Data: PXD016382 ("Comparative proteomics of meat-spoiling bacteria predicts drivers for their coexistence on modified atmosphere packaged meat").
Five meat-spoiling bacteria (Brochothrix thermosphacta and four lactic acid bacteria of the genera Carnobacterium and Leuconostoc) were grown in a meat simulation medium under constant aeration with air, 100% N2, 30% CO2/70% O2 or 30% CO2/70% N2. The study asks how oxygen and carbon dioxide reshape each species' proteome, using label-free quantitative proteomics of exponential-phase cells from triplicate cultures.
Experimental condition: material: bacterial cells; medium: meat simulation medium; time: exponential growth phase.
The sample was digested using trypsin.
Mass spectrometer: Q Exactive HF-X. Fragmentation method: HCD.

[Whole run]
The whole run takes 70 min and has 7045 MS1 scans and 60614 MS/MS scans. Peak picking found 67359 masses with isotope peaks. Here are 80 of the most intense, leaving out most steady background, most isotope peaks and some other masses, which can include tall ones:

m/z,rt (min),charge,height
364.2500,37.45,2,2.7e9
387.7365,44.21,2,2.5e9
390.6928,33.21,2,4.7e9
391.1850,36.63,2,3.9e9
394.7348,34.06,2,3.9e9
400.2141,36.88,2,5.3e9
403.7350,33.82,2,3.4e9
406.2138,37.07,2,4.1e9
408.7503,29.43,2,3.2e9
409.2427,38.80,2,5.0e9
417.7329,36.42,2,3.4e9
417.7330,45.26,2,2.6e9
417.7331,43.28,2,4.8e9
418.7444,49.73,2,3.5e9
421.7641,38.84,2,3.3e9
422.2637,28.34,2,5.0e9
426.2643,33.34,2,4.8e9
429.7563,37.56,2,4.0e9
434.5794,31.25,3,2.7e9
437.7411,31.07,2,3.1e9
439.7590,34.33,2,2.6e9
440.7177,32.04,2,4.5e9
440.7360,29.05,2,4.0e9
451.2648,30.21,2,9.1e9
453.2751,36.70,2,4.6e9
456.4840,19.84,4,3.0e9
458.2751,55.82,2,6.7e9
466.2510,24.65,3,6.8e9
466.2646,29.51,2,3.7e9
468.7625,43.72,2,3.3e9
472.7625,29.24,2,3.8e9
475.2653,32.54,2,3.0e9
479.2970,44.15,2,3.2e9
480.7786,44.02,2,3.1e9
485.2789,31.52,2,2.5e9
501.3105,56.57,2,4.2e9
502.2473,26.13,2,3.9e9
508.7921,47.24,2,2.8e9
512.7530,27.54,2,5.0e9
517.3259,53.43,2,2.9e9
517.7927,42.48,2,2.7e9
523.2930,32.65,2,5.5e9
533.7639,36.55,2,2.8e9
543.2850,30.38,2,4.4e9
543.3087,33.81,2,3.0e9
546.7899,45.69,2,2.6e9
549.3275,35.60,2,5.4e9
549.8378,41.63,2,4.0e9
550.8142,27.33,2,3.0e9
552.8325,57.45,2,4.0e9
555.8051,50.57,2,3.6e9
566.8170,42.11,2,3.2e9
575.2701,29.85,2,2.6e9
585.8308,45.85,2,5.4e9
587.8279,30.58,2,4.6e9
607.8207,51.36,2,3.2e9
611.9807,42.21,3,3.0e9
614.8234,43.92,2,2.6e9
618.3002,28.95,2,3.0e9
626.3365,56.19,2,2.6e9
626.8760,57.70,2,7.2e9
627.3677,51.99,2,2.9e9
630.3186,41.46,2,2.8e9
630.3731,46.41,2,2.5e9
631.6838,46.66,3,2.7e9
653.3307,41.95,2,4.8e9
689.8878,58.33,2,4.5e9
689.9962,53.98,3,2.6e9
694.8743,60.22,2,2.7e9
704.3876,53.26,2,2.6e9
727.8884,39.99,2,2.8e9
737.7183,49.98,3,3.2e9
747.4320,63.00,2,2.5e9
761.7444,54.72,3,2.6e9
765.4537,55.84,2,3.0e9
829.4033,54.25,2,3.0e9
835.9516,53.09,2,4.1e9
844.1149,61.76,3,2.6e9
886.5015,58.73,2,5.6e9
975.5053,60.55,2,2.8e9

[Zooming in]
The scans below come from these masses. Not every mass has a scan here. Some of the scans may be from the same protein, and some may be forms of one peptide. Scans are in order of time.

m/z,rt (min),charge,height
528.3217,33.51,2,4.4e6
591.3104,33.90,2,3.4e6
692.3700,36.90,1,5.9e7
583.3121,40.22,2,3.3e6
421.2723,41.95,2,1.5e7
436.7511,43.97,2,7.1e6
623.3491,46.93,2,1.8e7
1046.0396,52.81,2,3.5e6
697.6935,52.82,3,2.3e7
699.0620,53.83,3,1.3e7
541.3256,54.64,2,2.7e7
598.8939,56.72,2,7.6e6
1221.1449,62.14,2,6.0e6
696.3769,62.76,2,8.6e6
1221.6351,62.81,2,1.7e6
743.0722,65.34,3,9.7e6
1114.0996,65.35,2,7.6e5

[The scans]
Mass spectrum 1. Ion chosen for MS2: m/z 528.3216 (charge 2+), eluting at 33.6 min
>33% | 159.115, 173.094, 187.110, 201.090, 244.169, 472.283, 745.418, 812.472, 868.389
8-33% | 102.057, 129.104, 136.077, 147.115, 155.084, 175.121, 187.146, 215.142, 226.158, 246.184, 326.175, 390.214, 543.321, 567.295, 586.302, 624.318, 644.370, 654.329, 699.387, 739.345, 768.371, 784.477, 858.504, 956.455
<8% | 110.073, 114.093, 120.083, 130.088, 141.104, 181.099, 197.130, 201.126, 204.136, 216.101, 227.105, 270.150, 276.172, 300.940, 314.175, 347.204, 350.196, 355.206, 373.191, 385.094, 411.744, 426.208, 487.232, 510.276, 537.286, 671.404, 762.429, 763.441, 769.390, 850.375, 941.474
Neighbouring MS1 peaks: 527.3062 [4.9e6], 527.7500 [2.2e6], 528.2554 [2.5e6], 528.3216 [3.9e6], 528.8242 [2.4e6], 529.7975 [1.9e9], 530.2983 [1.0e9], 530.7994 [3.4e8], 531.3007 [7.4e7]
Assigned peaks:
y(1)	147.115
y(2)	244.169
b(5)	586.302
b(6)	699.387
b(6)++	350.196
b(7)	812.472
y(1)-H2O	129.104
y(1)-NH3	130.088
y(2)-H2O	226.158
a(7)	784.477
Suggested sequence: RSDNLLIPK
Certainty: 0.65
Alternative assignments: nothing close
Apparently also in the isolation window: SVEDSFNTR [z=2] - y(1) 175.121, b(2) 187.110, y(2) 276.172, y(3) 390.214, y(4) 537.286, y(5) 624.318, y(6) 739.345, y(7) 868.389

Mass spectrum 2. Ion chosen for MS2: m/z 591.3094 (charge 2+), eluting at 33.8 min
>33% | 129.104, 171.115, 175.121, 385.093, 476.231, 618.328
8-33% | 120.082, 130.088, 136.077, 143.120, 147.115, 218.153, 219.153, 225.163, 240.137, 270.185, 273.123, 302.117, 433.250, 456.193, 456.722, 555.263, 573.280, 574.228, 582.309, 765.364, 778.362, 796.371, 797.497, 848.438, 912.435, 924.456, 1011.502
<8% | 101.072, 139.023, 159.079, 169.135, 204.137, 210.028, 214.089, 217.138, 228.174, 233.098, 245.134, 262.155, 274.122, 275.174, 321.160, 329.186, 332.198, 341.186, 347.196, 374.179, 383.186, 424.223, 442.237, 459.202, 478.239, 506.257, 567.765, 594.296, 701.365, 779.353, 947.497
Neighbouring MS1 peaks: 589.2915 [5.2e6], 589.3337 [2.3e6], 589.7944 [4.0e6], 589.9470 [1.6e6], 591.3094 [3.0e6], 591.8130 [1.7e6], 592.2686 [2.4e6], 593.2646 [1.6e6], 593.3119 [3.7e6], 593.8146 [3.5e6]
Assigned peaks:
y(1)	147.115
y(2)	204.137
y(3)	275.174
y(4)	332.198
y(5)	433.250
y(7)	618.328
y(8)	765.364
y(8)++	383.186
y(9)	912.435
y(9)++	456.722
y(10)	1011.502
y(10)++	506.257
b(2)	171.115
b(3)	270.185
y(1)-H2O	129.104
y(1)-NH3	130.088
y(8)-CH4SO	701.365
y(8)-H2O++	374.179
y(9)-CH4SO	848.438
a(2)	143.120
p-H2O++	582.309
Q immonium	101.072
F immonium	120.082
Suggested sequence: VAVFM[+15.9949]GQTGAGK
Certainty: 0.99
Alternative assignments: nothing close

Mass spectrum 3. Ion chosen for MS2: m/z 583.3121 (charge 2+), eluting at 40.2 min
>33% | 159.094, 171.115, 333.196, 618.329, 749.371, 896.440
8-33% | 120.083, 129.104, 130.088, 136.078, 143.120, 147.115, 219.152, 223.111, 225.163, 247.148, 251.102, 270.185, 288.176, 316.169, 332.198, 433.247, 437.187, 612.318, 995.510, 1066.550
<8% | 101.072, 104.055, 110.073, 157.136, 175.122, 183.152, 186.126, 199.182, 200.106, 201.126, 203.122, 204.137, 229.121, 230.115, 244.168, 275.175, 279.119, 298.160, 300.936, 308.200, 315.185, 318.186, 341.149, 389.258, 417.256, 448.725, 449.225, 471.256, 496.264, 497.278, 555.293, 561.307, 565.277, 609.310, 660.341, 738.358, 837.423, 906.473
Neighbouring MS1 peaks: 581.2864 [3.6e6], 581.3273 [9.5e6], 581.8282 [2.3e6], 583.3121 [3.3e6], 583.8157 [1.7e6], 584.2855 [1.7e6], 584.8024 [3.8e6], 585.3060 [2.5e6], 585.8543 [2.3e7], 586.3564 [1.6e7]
Against scan 2, the neutral mass is about 15.99 Da lighter. The peaks in common include that scan's b(2), b(3), y(1), y(2), y(3), y(4), y(5) and y(7). Moved by the same mass, divided by the ion's charge: that scan's y(8) to 749.371, y(9) to 896.440, y(9)++ to 448.725, y(10) to 995.510.
Assigned peaks:
y(1)	147.115
y(2)	204.137
y(3)	275.175
y(4)	332.198
y(5)	433.247
y(6)	561.307
y(7)	618.329
y(8)	749.371
y(9)	896.440
y(9)++	448.725
y(10)	995.510
y(11)	1066.550
b(2)	171.115
b(3)	270.185
b(4)	417.256
y(1)-H2O	129.104
y(1)-NH3	130.088
y(2)-H2O	186.126
a(2)	143.120
a(4)	389.258
int VF-CO	219.152
int QT	230.115
int VF	247.148
int FM	279.119
int AVF	318.186
int AVFM	449.225
Q immonium	101.072
M immonium	104.055
F immonium	120.083
Suggested sequence: VAVFMGQTGAGK
Certainty: 0.99
Alternative assignments: nothing close

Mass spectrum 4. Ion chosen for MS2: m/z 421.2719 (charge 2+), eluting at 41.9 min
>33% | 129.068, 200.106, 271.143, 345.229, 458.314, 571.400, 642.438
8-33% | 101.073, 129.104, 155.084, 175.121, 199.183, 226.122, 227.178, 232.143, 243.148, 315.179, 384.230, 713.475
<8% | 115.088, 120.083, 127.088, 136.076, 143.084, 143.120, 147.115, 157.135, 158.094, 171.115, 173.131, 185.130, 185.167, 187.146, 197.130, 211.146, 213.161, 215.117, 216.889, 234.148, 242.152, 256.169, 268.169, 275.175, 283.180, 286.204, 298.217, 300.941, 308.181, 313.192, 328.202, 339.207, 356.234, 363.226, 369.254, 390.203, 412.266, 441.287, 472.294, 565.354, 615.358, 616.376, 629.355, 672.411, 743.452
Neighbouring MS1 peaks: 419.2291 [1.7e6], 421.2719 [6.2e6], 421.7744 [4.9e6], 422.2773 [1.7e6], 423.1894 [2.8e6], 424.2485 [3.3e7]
Assigned peaks:
y(1)	175.121
y(2)	232.143
y(3)	345.229
y(4)	458.314
y(5)	571.400
y(5)++	286.204
y(6)	642.438
y(7)	713.475
b(2)	129.068
b(3)	200.106
b(4)	271.143
b(5)	384.230
y(1)-NH3	158.094
y(2)-NH3	215.117
y(3)-NH3	328.202
y(4)-NH3	441.287
a(2)	101.073
a(4)	243.148
a(5)	356.234
p-H2O++	412.266
int AA-CO	115.088
int AA	143.084
int IG-CO	143.120
int AI-CO	157.135
int IG	171.115
int AI	185.130
int II-CO	199.183
int II	227.178
int AAI	256.169
int AII	298.217
int AAII	369.254
Suggested sequence: GAAAIIIGR
Certainty: 0.99
Alternative assignments: nothing close

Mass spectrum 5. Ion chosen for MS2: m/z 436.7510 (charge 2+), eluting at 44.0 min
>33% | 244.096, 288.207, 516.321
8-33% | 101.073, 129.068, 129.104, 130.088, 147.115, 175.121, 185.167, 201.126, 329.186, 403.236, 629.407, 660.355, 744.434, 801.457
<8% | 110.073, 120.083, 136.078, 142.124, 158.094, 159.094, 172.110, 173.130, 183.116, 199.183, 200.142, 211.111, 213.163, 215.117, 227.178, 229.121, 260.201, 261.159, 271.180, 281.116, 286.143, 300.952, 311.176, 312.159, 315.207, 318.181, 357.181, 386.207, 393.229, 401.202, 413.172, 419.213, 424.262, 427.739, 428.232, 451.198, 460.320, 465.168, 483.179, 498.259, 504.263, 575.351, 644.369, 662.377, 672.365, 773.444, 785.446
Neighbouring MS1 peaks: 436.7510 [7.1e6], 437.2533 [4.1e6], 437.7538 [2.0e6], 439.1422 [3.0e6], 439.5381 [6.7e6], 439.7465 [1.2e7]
Assigned peaks:
y(1)	175.121
y(2)	288.207
y(3)	403.236
y(4)	516.321
y(5)	629.407
y(5)++	315.207
y(6)	744.434
y(7)	801.457
b(2)	129.068
b(3)	244.096
b(4)	357.181
y(1)-NH3	158.094
y(2)-NH3	271.180
y(3)-NH3	386.207
a(2)	101.073
a(4)	329.186
int II-CO	199.183
int DI-CO	201.126
int II	227.178
int DI	229.121
int GDI	286.143
Suggested sequence: AGDIIDIR
Certainty: 0.99
Alternative assignments: nothing close

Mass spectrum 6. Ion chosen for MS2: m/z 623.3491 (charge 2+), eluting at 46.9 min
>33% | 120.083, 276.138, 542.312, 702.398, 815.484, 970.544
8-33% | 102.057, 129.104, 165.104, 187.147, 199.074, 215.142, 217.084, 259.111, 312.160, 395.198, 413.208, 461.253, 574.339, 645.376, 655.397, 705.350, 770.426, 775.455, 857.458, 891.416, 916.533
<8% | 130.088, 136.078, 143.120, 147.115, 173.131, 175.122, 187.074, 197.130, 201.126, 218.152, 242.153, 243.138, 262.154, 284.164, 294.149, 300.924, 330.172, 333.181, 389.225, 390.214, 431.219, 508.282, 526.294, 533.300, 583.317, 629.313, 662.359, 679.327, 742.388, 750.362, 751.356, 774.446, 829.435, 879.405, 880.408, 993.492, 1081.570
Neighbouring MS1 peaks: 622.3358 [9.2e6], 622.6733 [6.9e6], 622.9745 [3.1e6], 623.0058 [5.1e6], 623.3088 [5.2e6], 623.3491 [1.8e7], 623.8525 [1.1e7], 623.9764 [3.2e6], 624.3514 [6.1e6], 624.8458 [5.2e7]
Assigned peaks:
y(1)	175.122
y(2)	262.154
y(3)	390.214
y(4)	461.253
y(5)	574.339
y(6)	645.376
y(7)	702.398
y(8)	815.484
y(9)	916.533
b(2)	217.084
b(3)	330.172
b(4)	431.219
b(2)-H2O	199.074
b(3)-H2O	312.160
b(4)-H2O	413.208
b(5)-H2O	526.294
b(6)-H2O	583.317
a(1)	102.057
int LGA	242.153
Suggested sequence: ESLTLGAIAQSR
Certainty: 0.99
Alternative assignments: nothing close
Apparently also in the isolation window: KAWENLSFGEGDTVDAK [z=3] - y(1) 147.115, y(2) 218.152, y(3) 333.181, y(5) 533.300, b(5) 629.313, y(7) 705.350, b(7) 829.435, y(9) 891.416

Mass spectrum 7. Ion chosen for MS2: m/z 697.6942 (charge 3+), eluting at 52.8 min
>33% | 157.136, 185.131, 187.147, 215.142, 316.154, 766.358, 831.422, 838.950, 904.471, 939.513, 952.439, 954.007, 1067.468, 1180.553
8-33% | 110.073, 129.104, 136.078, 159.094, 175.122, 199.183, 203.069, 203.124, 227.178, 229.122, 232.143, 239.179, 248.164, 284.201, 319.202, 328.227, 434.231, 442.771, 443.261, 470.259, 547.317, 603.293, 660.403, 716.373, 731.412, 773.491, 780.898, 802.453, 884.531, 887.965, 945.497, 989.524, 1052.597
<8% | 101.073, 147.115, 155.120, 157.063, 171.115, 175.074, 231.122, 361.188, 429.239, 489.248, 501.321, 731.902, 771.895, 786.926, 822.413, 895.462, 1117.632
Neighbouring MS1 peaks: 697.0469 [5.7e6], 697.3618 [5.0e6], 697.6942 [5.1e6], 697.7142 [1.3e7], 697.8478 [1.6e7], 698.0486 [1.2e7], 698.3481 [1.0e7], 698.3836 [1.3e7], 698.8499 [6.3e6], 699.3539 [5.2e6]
Assigned peaks:
y(1)	175.122
y(4)	501.321
y(6)	731.412
y(7)	802.453
y(8)	939.513
y(8)++	470.259
y(9)	1052.597
y(12)++	716.373
y(13)++	780.898
y(14)++	831.422
y(15)++	887.965
b(2)	203.069
b(3)	316.154
b(4)	429.239
y(13)-H2O++	771.895
y(14)-H2O++	822.413
a(2)	175.074
int LLT	328.227
H immonium	110.073
Y immonium	136.078
Suggested sequence: SDLLTESEYIHATEVLNR selected as M+1
Certainty: 0.99
Alternative assignments: nothing close

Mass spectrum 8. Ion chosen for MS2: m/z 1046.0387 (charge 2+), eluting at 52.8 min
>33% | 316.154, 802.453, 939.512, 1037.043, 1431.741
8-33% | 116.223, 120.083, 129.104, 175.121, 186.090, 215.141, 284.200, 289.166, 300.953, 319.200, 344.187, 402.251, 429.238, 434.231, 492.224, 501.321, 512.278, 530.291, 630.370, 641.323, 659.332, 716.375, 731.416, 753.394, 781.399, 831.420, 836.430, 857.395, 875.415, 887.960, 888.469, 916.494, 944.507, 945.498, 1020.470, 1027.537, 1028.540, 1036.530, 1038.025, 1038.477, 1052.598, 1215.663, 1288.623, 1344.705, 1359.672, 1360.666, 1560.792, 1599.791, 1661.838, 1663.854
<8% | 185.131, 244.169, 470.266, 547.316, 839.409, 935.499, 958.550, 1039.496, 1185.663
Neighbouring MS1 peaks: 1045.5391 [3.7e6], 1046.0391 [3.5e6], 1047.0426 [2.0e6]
Assigned peaks:
y(1)	175.121
y(2)	289.166
y(3)	402.251
y(4)	501.321
y(5)	630.370
y(6)	731.416
y(7)	802.453
y(8)	939.512
y(9)	1052.598
y(10)	1215.663
y(11)	1344.705
y(12)	1431.741
y(12)++	716.375
y(13)	1560.792
y(14)	1661.838
y(14)++	831.420
y(15)++	887.960
y(16)++	944.507
b(3)	316.154
b(4)	429.238
b(5)	530.291
b(6)	659.332
b(8)	875.415
b(9)	1038.477
b(11)	1288.623
b(12)	1359.672
y(16)-H2O++	935.499
b(5)-H2O	512.278
b(6)-H2O	641.323
b(8)-H2O	857.395
b(9)-H2O	1020.470
p-H2O++	1036.530
int LT	215.141
int LTE	344.187
y(15)++ iso1	888.469
b(12) iso1	1360.666
Suggested sequence: SDLLTESEYIHATEVLNR selected as M+1
Certainty: 0.99
Alternative assignments: nothing close

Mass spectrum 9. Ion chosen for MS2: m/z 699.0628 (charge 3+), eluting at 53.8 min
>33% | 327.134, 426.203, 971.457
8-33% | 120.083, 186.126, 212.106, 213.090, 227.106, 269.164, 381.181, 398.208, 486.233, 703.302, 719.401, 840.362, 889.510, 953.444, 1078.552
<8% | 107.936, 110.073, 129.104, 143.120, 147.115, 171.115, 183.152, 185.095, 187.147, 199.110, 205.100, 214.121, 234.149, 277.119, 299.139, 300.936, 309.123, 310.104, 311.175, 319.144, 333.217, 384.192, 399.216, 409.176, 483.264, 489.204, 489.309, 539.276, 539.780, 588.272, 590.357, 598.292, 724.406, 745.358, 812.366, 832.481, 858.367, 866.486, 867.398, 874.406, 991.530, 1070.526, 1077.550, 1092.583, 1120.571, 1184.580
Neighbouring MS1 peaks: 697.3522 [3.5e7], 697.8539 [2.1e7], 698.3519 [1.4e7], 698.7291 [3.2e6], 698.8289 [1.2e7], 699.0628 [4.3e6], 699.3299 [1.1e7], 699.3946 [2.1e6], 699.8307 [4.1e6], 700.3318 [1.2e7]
Assigned peaks:
y(1)	147.115
y(2)	234.149
y(3)	333.217
y(5)	489.309
y(6)	590.357
y(7)	719.401
y(8)	832.481
y(9)	889.510
b(8)	866.486
b(10)	1092.583
y(1)-H2O	129.104
H immonium	110.073
Suggested sequence: STLLNHLSPELGLETGVVSK selected as M+1
Certainty: 0.90
Alternative assignments: nothing close

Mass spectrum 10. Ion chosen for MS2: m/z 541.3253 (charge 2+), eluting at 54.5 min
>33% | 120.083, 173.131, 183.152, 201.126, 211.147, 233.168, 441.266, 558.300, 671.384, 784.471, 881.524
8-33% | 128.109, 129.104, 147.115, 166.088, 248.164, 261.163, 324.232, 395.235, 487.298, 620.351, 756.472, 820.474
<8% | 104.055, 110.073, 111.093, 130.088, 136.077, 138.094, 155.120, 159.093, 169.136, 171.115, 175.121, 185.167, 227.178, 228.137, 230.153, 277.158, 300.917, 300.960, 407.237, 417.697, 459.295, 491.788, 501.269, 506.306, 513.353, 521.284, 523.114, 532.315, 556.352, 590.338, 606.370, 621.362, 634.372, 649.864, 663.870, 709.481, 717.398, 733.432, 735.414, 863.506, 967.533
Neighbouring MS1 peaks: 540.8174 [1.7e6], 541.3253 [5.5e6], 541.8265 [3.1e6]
Assigned peaks:
y(1)	147.115
y(2)	248.164
y(3)	395.235
y(4)	558.300
y(5)	671.384
y(6)	784.471
y(7)	881.524
y(7)++	441.266
y(8)++	491.788
b(2)	201.126
y(1)-H2O	129.104
y(1)-NH3	130.088
y(2)-H2O	230.153
y(7)-H2O	863.506
a(2)	173.131
p-H2O++	532.315
int PL-CO	183.152
int PL	211.147
int LI	227.178
int IY	277.158
int PLI	324.232
int PLIY	487.298
int PLIYF	634.372
int PLIYFT	735.414
F immonium	120.083
Y immonium	136.077
Suggested sequence: VTPLIYFTK
Certainty: 0.99
Alternative assignments: nothing close
Apparently also in the isolation window: LFSINVM[+15.9949]LK [z=2] - b(2) 261.163, y(3) 407.237, y(4) 506.306, y(5) 620.351, y(6) 733.432, y(7) 820.474

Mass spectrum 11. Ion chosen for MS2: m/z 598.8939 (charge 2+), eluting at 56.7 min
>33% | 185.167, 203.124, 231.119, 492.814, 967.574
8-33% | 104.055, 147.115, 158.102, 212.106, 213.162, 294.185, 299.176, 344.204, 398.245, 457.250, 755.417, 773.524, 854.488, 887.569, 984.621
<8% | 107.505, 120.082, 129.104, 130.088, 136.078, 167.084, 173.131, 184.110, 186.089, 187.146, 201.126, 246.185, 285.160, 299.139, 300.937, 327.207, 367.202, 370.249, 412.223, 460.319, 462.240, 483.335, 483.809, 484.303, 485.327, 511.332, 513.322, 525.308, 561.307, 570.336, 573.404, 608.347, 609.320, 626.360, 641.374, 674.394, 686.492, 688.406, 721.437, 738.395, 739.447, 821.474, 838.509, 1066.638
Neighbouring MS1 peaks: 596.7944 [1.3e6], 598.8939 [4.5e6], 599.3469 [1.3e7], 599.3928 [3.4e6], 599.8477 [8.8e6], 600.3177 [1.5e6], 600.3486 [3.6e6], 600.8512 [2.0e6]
Assigned peaks:
y(1)	147.115
y(2)	246.185
y(4)	460.319
y(5)	573.404
y(6)	686.492
y(7)	773.524
y(8)	887.569
y(9)	984.621
y(9)++	492.814
b(2)	213.162
b(8)	838.509
y(1)-H2O	129.104
y(1)-NH3	130.088
y(9)-H2O++	483.809
y(9)-NH3++	484.303
a(2)	185.167
int PNS	299.139
int PNSL	412.223
int PNSLI	525.308
int PNSLIT	626.360
Suggested sequence: LVPNSLITLVK
Certainty: 0.99
Alternative assignments: nothing close

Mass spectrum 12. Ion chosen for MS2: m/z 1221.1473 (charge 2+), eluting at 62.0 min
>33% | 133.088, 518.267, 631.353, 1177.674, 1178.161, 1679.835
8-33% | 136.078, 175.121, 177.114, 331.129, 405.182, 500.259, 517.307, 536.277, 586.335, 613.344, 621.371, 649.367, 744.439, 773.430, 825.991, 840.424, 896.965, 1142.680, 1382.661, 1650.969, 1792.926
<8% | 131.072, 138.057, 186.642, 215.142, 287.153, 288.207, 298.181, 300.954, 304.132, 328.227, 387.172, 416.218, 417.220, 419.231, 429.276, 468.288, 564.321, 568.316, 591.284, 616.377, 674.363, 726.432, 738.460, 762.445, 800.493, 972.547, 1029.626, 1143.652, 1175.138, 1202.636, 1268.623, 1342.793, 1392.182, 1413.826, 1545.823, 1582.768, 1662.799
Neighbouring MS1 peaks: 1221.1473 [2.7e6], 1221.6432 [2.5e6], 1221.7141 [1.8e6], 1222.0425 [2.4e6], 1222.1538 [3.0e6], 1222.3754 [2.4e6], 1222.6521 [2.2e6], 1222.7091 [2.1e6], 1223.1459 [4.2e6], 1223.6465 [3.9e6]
Assigned peaks:
y(1)	175.121
y(2)	288.207
y(4)	564.321
y(10)	1268.623
y(11)	1382.661
y(13)	1582.768
y(14)	1679.835
y(14)++	840.424
y(15)	1792.926
y(15)++	896.965
b(5)	536.277
b(6)	649.367
b(7)	762.445
y(14)-NH3	1662.799
b(4)-H2O	417.220
b(5)-H2O	518.267
b(6)-H2O	631.353
b(7)-H2O	744.439
a(6)	621.371
int LPS	298.181
int TIL	328.227
int TTIL	429.276
Y immonium	136.078
Suggested sequence: IGYTTILPSINNTNNNFFELR
Certainty: 0.90
Alternative assignments: nothing close

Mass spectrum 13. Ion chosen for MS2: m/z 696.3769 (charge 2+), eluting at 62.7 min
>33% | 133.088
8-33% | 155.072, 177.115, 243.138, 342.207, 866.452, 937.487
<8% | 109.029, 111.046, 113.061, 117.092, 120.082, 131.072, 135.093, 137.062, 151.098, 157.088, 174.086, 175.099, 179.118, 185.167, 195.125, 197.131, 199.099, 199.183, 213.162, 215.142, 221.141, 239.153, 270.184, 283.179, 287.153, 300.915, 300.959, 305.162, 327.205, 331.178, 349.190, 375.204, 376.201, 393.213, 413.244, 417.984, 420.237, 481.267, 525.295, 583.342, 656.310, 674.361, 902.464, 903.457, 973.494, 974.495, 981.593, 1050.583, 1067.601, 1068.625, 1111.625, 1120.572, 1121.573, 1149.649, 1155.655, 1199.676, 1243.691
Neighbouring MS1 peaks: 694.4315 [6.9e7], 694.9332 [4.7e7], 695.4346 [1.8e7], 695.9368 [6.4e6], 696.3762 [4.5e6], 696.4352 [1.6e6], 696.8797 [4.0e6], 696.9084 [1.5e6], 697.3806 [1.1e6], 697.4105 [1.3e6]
Assigned peaks: no assignments
Suggested sequence: no reliable match

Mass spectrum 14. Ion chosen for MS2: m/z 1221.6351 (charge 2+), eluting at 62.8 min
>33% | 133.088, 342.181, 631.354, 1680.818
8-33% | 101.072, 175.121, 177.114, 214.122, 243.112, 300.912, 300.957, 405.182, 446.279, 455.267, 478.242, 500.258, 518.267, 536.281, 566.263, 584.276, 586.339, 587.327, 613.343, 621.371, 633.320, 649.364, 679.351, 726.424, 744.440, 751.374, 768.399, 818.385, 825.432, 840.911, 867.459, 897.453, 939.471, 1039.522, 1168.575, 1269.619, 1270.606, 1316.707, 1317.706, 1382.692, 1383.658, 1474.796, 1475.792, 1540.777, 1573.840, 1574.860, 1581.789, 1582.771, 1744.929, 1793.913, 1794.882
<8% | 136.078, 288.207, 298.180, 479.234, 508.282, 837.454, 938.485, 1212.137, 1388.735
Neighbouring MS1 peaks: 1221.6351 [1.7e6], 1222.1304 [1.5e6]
Relative to scan 12, the neutral mass is about 0.98 Da heavier. The peaks in common include scan 12's b(5), b(6), y(1) and y(2). Moved by the same mass, divided by the ion's charge: scan 12's y(10) to 1269.619, y(11) to 1383.658, y(14) to 1680.818, y(14)++ to 840.911, y(15) to 1793.913.
Assigned peaks:
y(1)	175.121
y(2)	288.207
y(6)	825.432
y(7)	939.471
y(10)	1269.619
y(11)	1383.658
y(14)	1680.818
y(14)++	840.911
y(15)	1793.913
y(15)++	897.453
b(5)	536.281
b(6)	649.364
b(5)-H2O	518.267
b(6)-H2O	631.354
b(7)-H2O	744.440
a(5)	508.282
a(6)	621.371
int LPS	298.180
int INN	342.181
Y immonium	136.078
Suggested sequence: IGYTTILPSINNTN[+0.9840]NNFFELR
Certainty: 0.55
Alternative assignments: IGYTTILPSINN[+0.9840]TNNNFFELR (confidence 0.20); IGYTTILPSINNTNN[+0.9840]NFFELR (confidence 0.10)

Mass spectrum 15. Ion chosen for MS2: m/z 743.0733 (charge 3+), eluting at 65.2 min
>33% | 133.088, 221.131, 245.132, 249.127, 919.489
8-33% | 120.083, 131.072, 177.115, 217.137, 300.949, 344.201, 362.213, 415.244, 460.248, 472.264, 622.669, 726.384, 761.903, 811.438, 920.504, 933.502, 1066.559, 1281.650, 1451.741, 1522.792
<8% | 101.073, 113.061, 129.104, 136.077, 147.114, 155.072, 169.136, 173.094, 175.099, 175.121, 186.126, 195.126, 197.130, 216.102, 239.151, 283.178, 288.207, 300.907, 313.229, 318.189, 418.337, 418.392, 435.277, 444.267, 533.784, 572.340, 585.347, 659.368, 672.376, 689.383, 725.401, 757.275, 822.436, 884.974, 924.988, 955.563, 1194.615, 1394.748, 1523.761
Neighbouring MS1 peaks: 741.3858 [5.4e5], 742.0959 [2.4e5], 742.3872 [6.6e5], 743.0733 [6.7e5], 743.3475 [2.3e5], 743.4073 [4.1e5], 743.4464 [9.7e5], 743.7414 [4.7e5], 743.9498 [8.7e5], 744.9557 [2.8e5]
Assigned peaks:
y(1)	175.121
y(2)	288.207
y(3)	435.277
y(4)	572.340
y(5)	659.368
y(6)	822.436
y(7)	919.489
y(7)++	460.248
y(8)	1066.559
y(8)++	533.784
y(9)	1194.615
y(10)	1281.650
y(11)	1394.748
y(12)++	726.384
y(13)	1522.792
y(13)++	761.903
y(14)++	811.438
y(15)++	884.974
y(16)++	933.502
y(16)+++	622.669
b(2)	249.127
b(3)	362.213
y(16)-NH3++	924.988
b(3)-H2O	344.201
a(2)	221.131
int SQ	216.102
int PF-CO	217.137
int PF	245.132
int PFVAG	472.264
int PFVAGI	585.347
Q immonium	101.073
F immonium	120.083
Y immonium	136.077
Suggested sequence: TFIPFVAGISQFPYSHFLR
Certainty: 0.99
Alternative assignments: nothing close

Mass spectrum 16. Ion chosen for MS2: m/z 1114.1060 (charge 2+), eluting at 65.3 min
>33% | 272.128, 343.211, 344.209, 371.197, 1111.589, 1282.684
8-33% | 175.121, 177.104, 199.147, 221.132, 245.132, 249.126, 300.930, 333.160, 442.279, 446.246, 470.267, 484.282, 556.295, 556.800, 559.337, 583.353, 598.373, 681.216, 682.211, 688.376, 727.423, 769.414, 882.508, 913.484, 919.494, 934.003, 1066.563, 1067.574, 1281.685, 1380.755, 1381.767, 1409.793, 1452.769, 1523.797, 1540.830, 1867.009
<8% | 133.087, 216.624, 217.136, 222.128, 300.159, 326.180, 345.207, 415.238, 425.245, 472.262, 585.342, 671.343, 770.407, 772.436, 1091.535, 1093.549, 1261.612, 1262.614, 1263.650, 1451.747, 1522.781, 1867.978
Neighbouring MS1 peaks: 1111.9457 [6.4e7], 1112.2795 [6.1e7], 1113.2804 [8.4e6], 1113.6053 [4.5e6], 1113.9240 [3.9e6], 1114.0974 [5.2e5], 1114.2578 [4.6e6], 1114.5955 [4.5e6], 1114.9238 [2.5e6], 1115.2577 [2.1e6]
The same neutral mass as scan 15, in a different charge state and at about the same time. Shared peaks include that scan's b(2), y(1), y(7), y(8) and y(13).
Assigned peaks:
y(1)	175.121
y(7)	919.494
y(8)	1066.563
y(12)	1451.747
y(13)	1522.781
b(2)	249.126
y(10)-H2O	1263.650
a(2)	221.132
Suggested sequence: TFIPFVAGISQFPYSHFLR
Certainty: 0.90
Alternative assignments: nothing close

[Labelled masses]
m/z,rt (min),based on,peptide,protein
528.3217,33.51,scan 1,RSDNLLIPK (uncertain),"ClC family H(+)/Cl(-) exchange transporter (A0A9Q3XTQ9), if the peptide is right"
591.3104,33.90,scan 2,VAVFM[+15.9949]GQTGAGK,rsgA
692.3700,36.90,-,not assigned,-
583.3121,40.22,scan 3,VAVFMGQTGAGK,rsgA
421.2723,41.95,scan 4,GAAAIIIGR,DedA protein (A0A9Q3SXP9)
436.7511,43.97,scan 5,AGDIIDIR,ClC family H(+)/Cl(-) exchange transporter (A0A9Q3XTQ9)
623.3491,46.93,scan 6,ESLTLGAIAQSR,rsgA
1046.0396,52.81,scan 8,SDLLTESEYIHATEVLNR selected as M+1,rsgA
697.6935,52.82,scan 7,SDLLTESEYIHATEVLNR selected as M+1,rsgA
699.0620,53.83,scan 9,STLLNHLSPELGLETGVVSK selected as M+1,rsgA
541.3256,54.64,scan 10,VTPLIYFTK,rsgA
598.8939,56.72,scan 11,LVPNSLITLVK,ClC family H(+)/Cl(-) exchange transporter (A0A9Q3XTQ9)
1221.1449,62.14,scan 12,IGYTTILPSINNTNNNFFELR,rsgA
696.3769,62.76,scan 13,not assigned,-
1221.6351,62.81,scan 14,IGYTTILPSINNTN[+0.9840]NNFFELR (site uncertain),rsgA
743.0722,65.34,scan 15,TFIPFVAGISQFPYSHFLR,DedA protein (A0A9Q3SXP9)
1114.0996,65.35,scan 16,TFIPFVAGISQFPYSHFLR,DedA protein (A0A9Q3SXP9)

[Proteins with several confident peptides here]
- Scans 2, 3, 6, 7, 8, 9, 10, 12 and 14: 6 peptides of Small ribosomal subunit biogenesis GTPase RsgA (rsgA, A0A9Q3SWS1). These scans cover residues 105-131, 135-155, 162-193 and 265-276 of its 301 residues.
- Scans 4, 15 and 16: 2 peptides of DedA protein (C122C_0372, A0A9Q3SXP9). These scans cover residues 125-133 and 140-158 of its 225 residues.
- Scans 5 and 11: 2 peptides of ClC family H(+)/Cl(-) exchange transporter (KIJ12_07440, A0A9Q3XTQ9). These scans cover residues 460-470 and 486-493 of its 506 residues. Scan 1 may belong here too.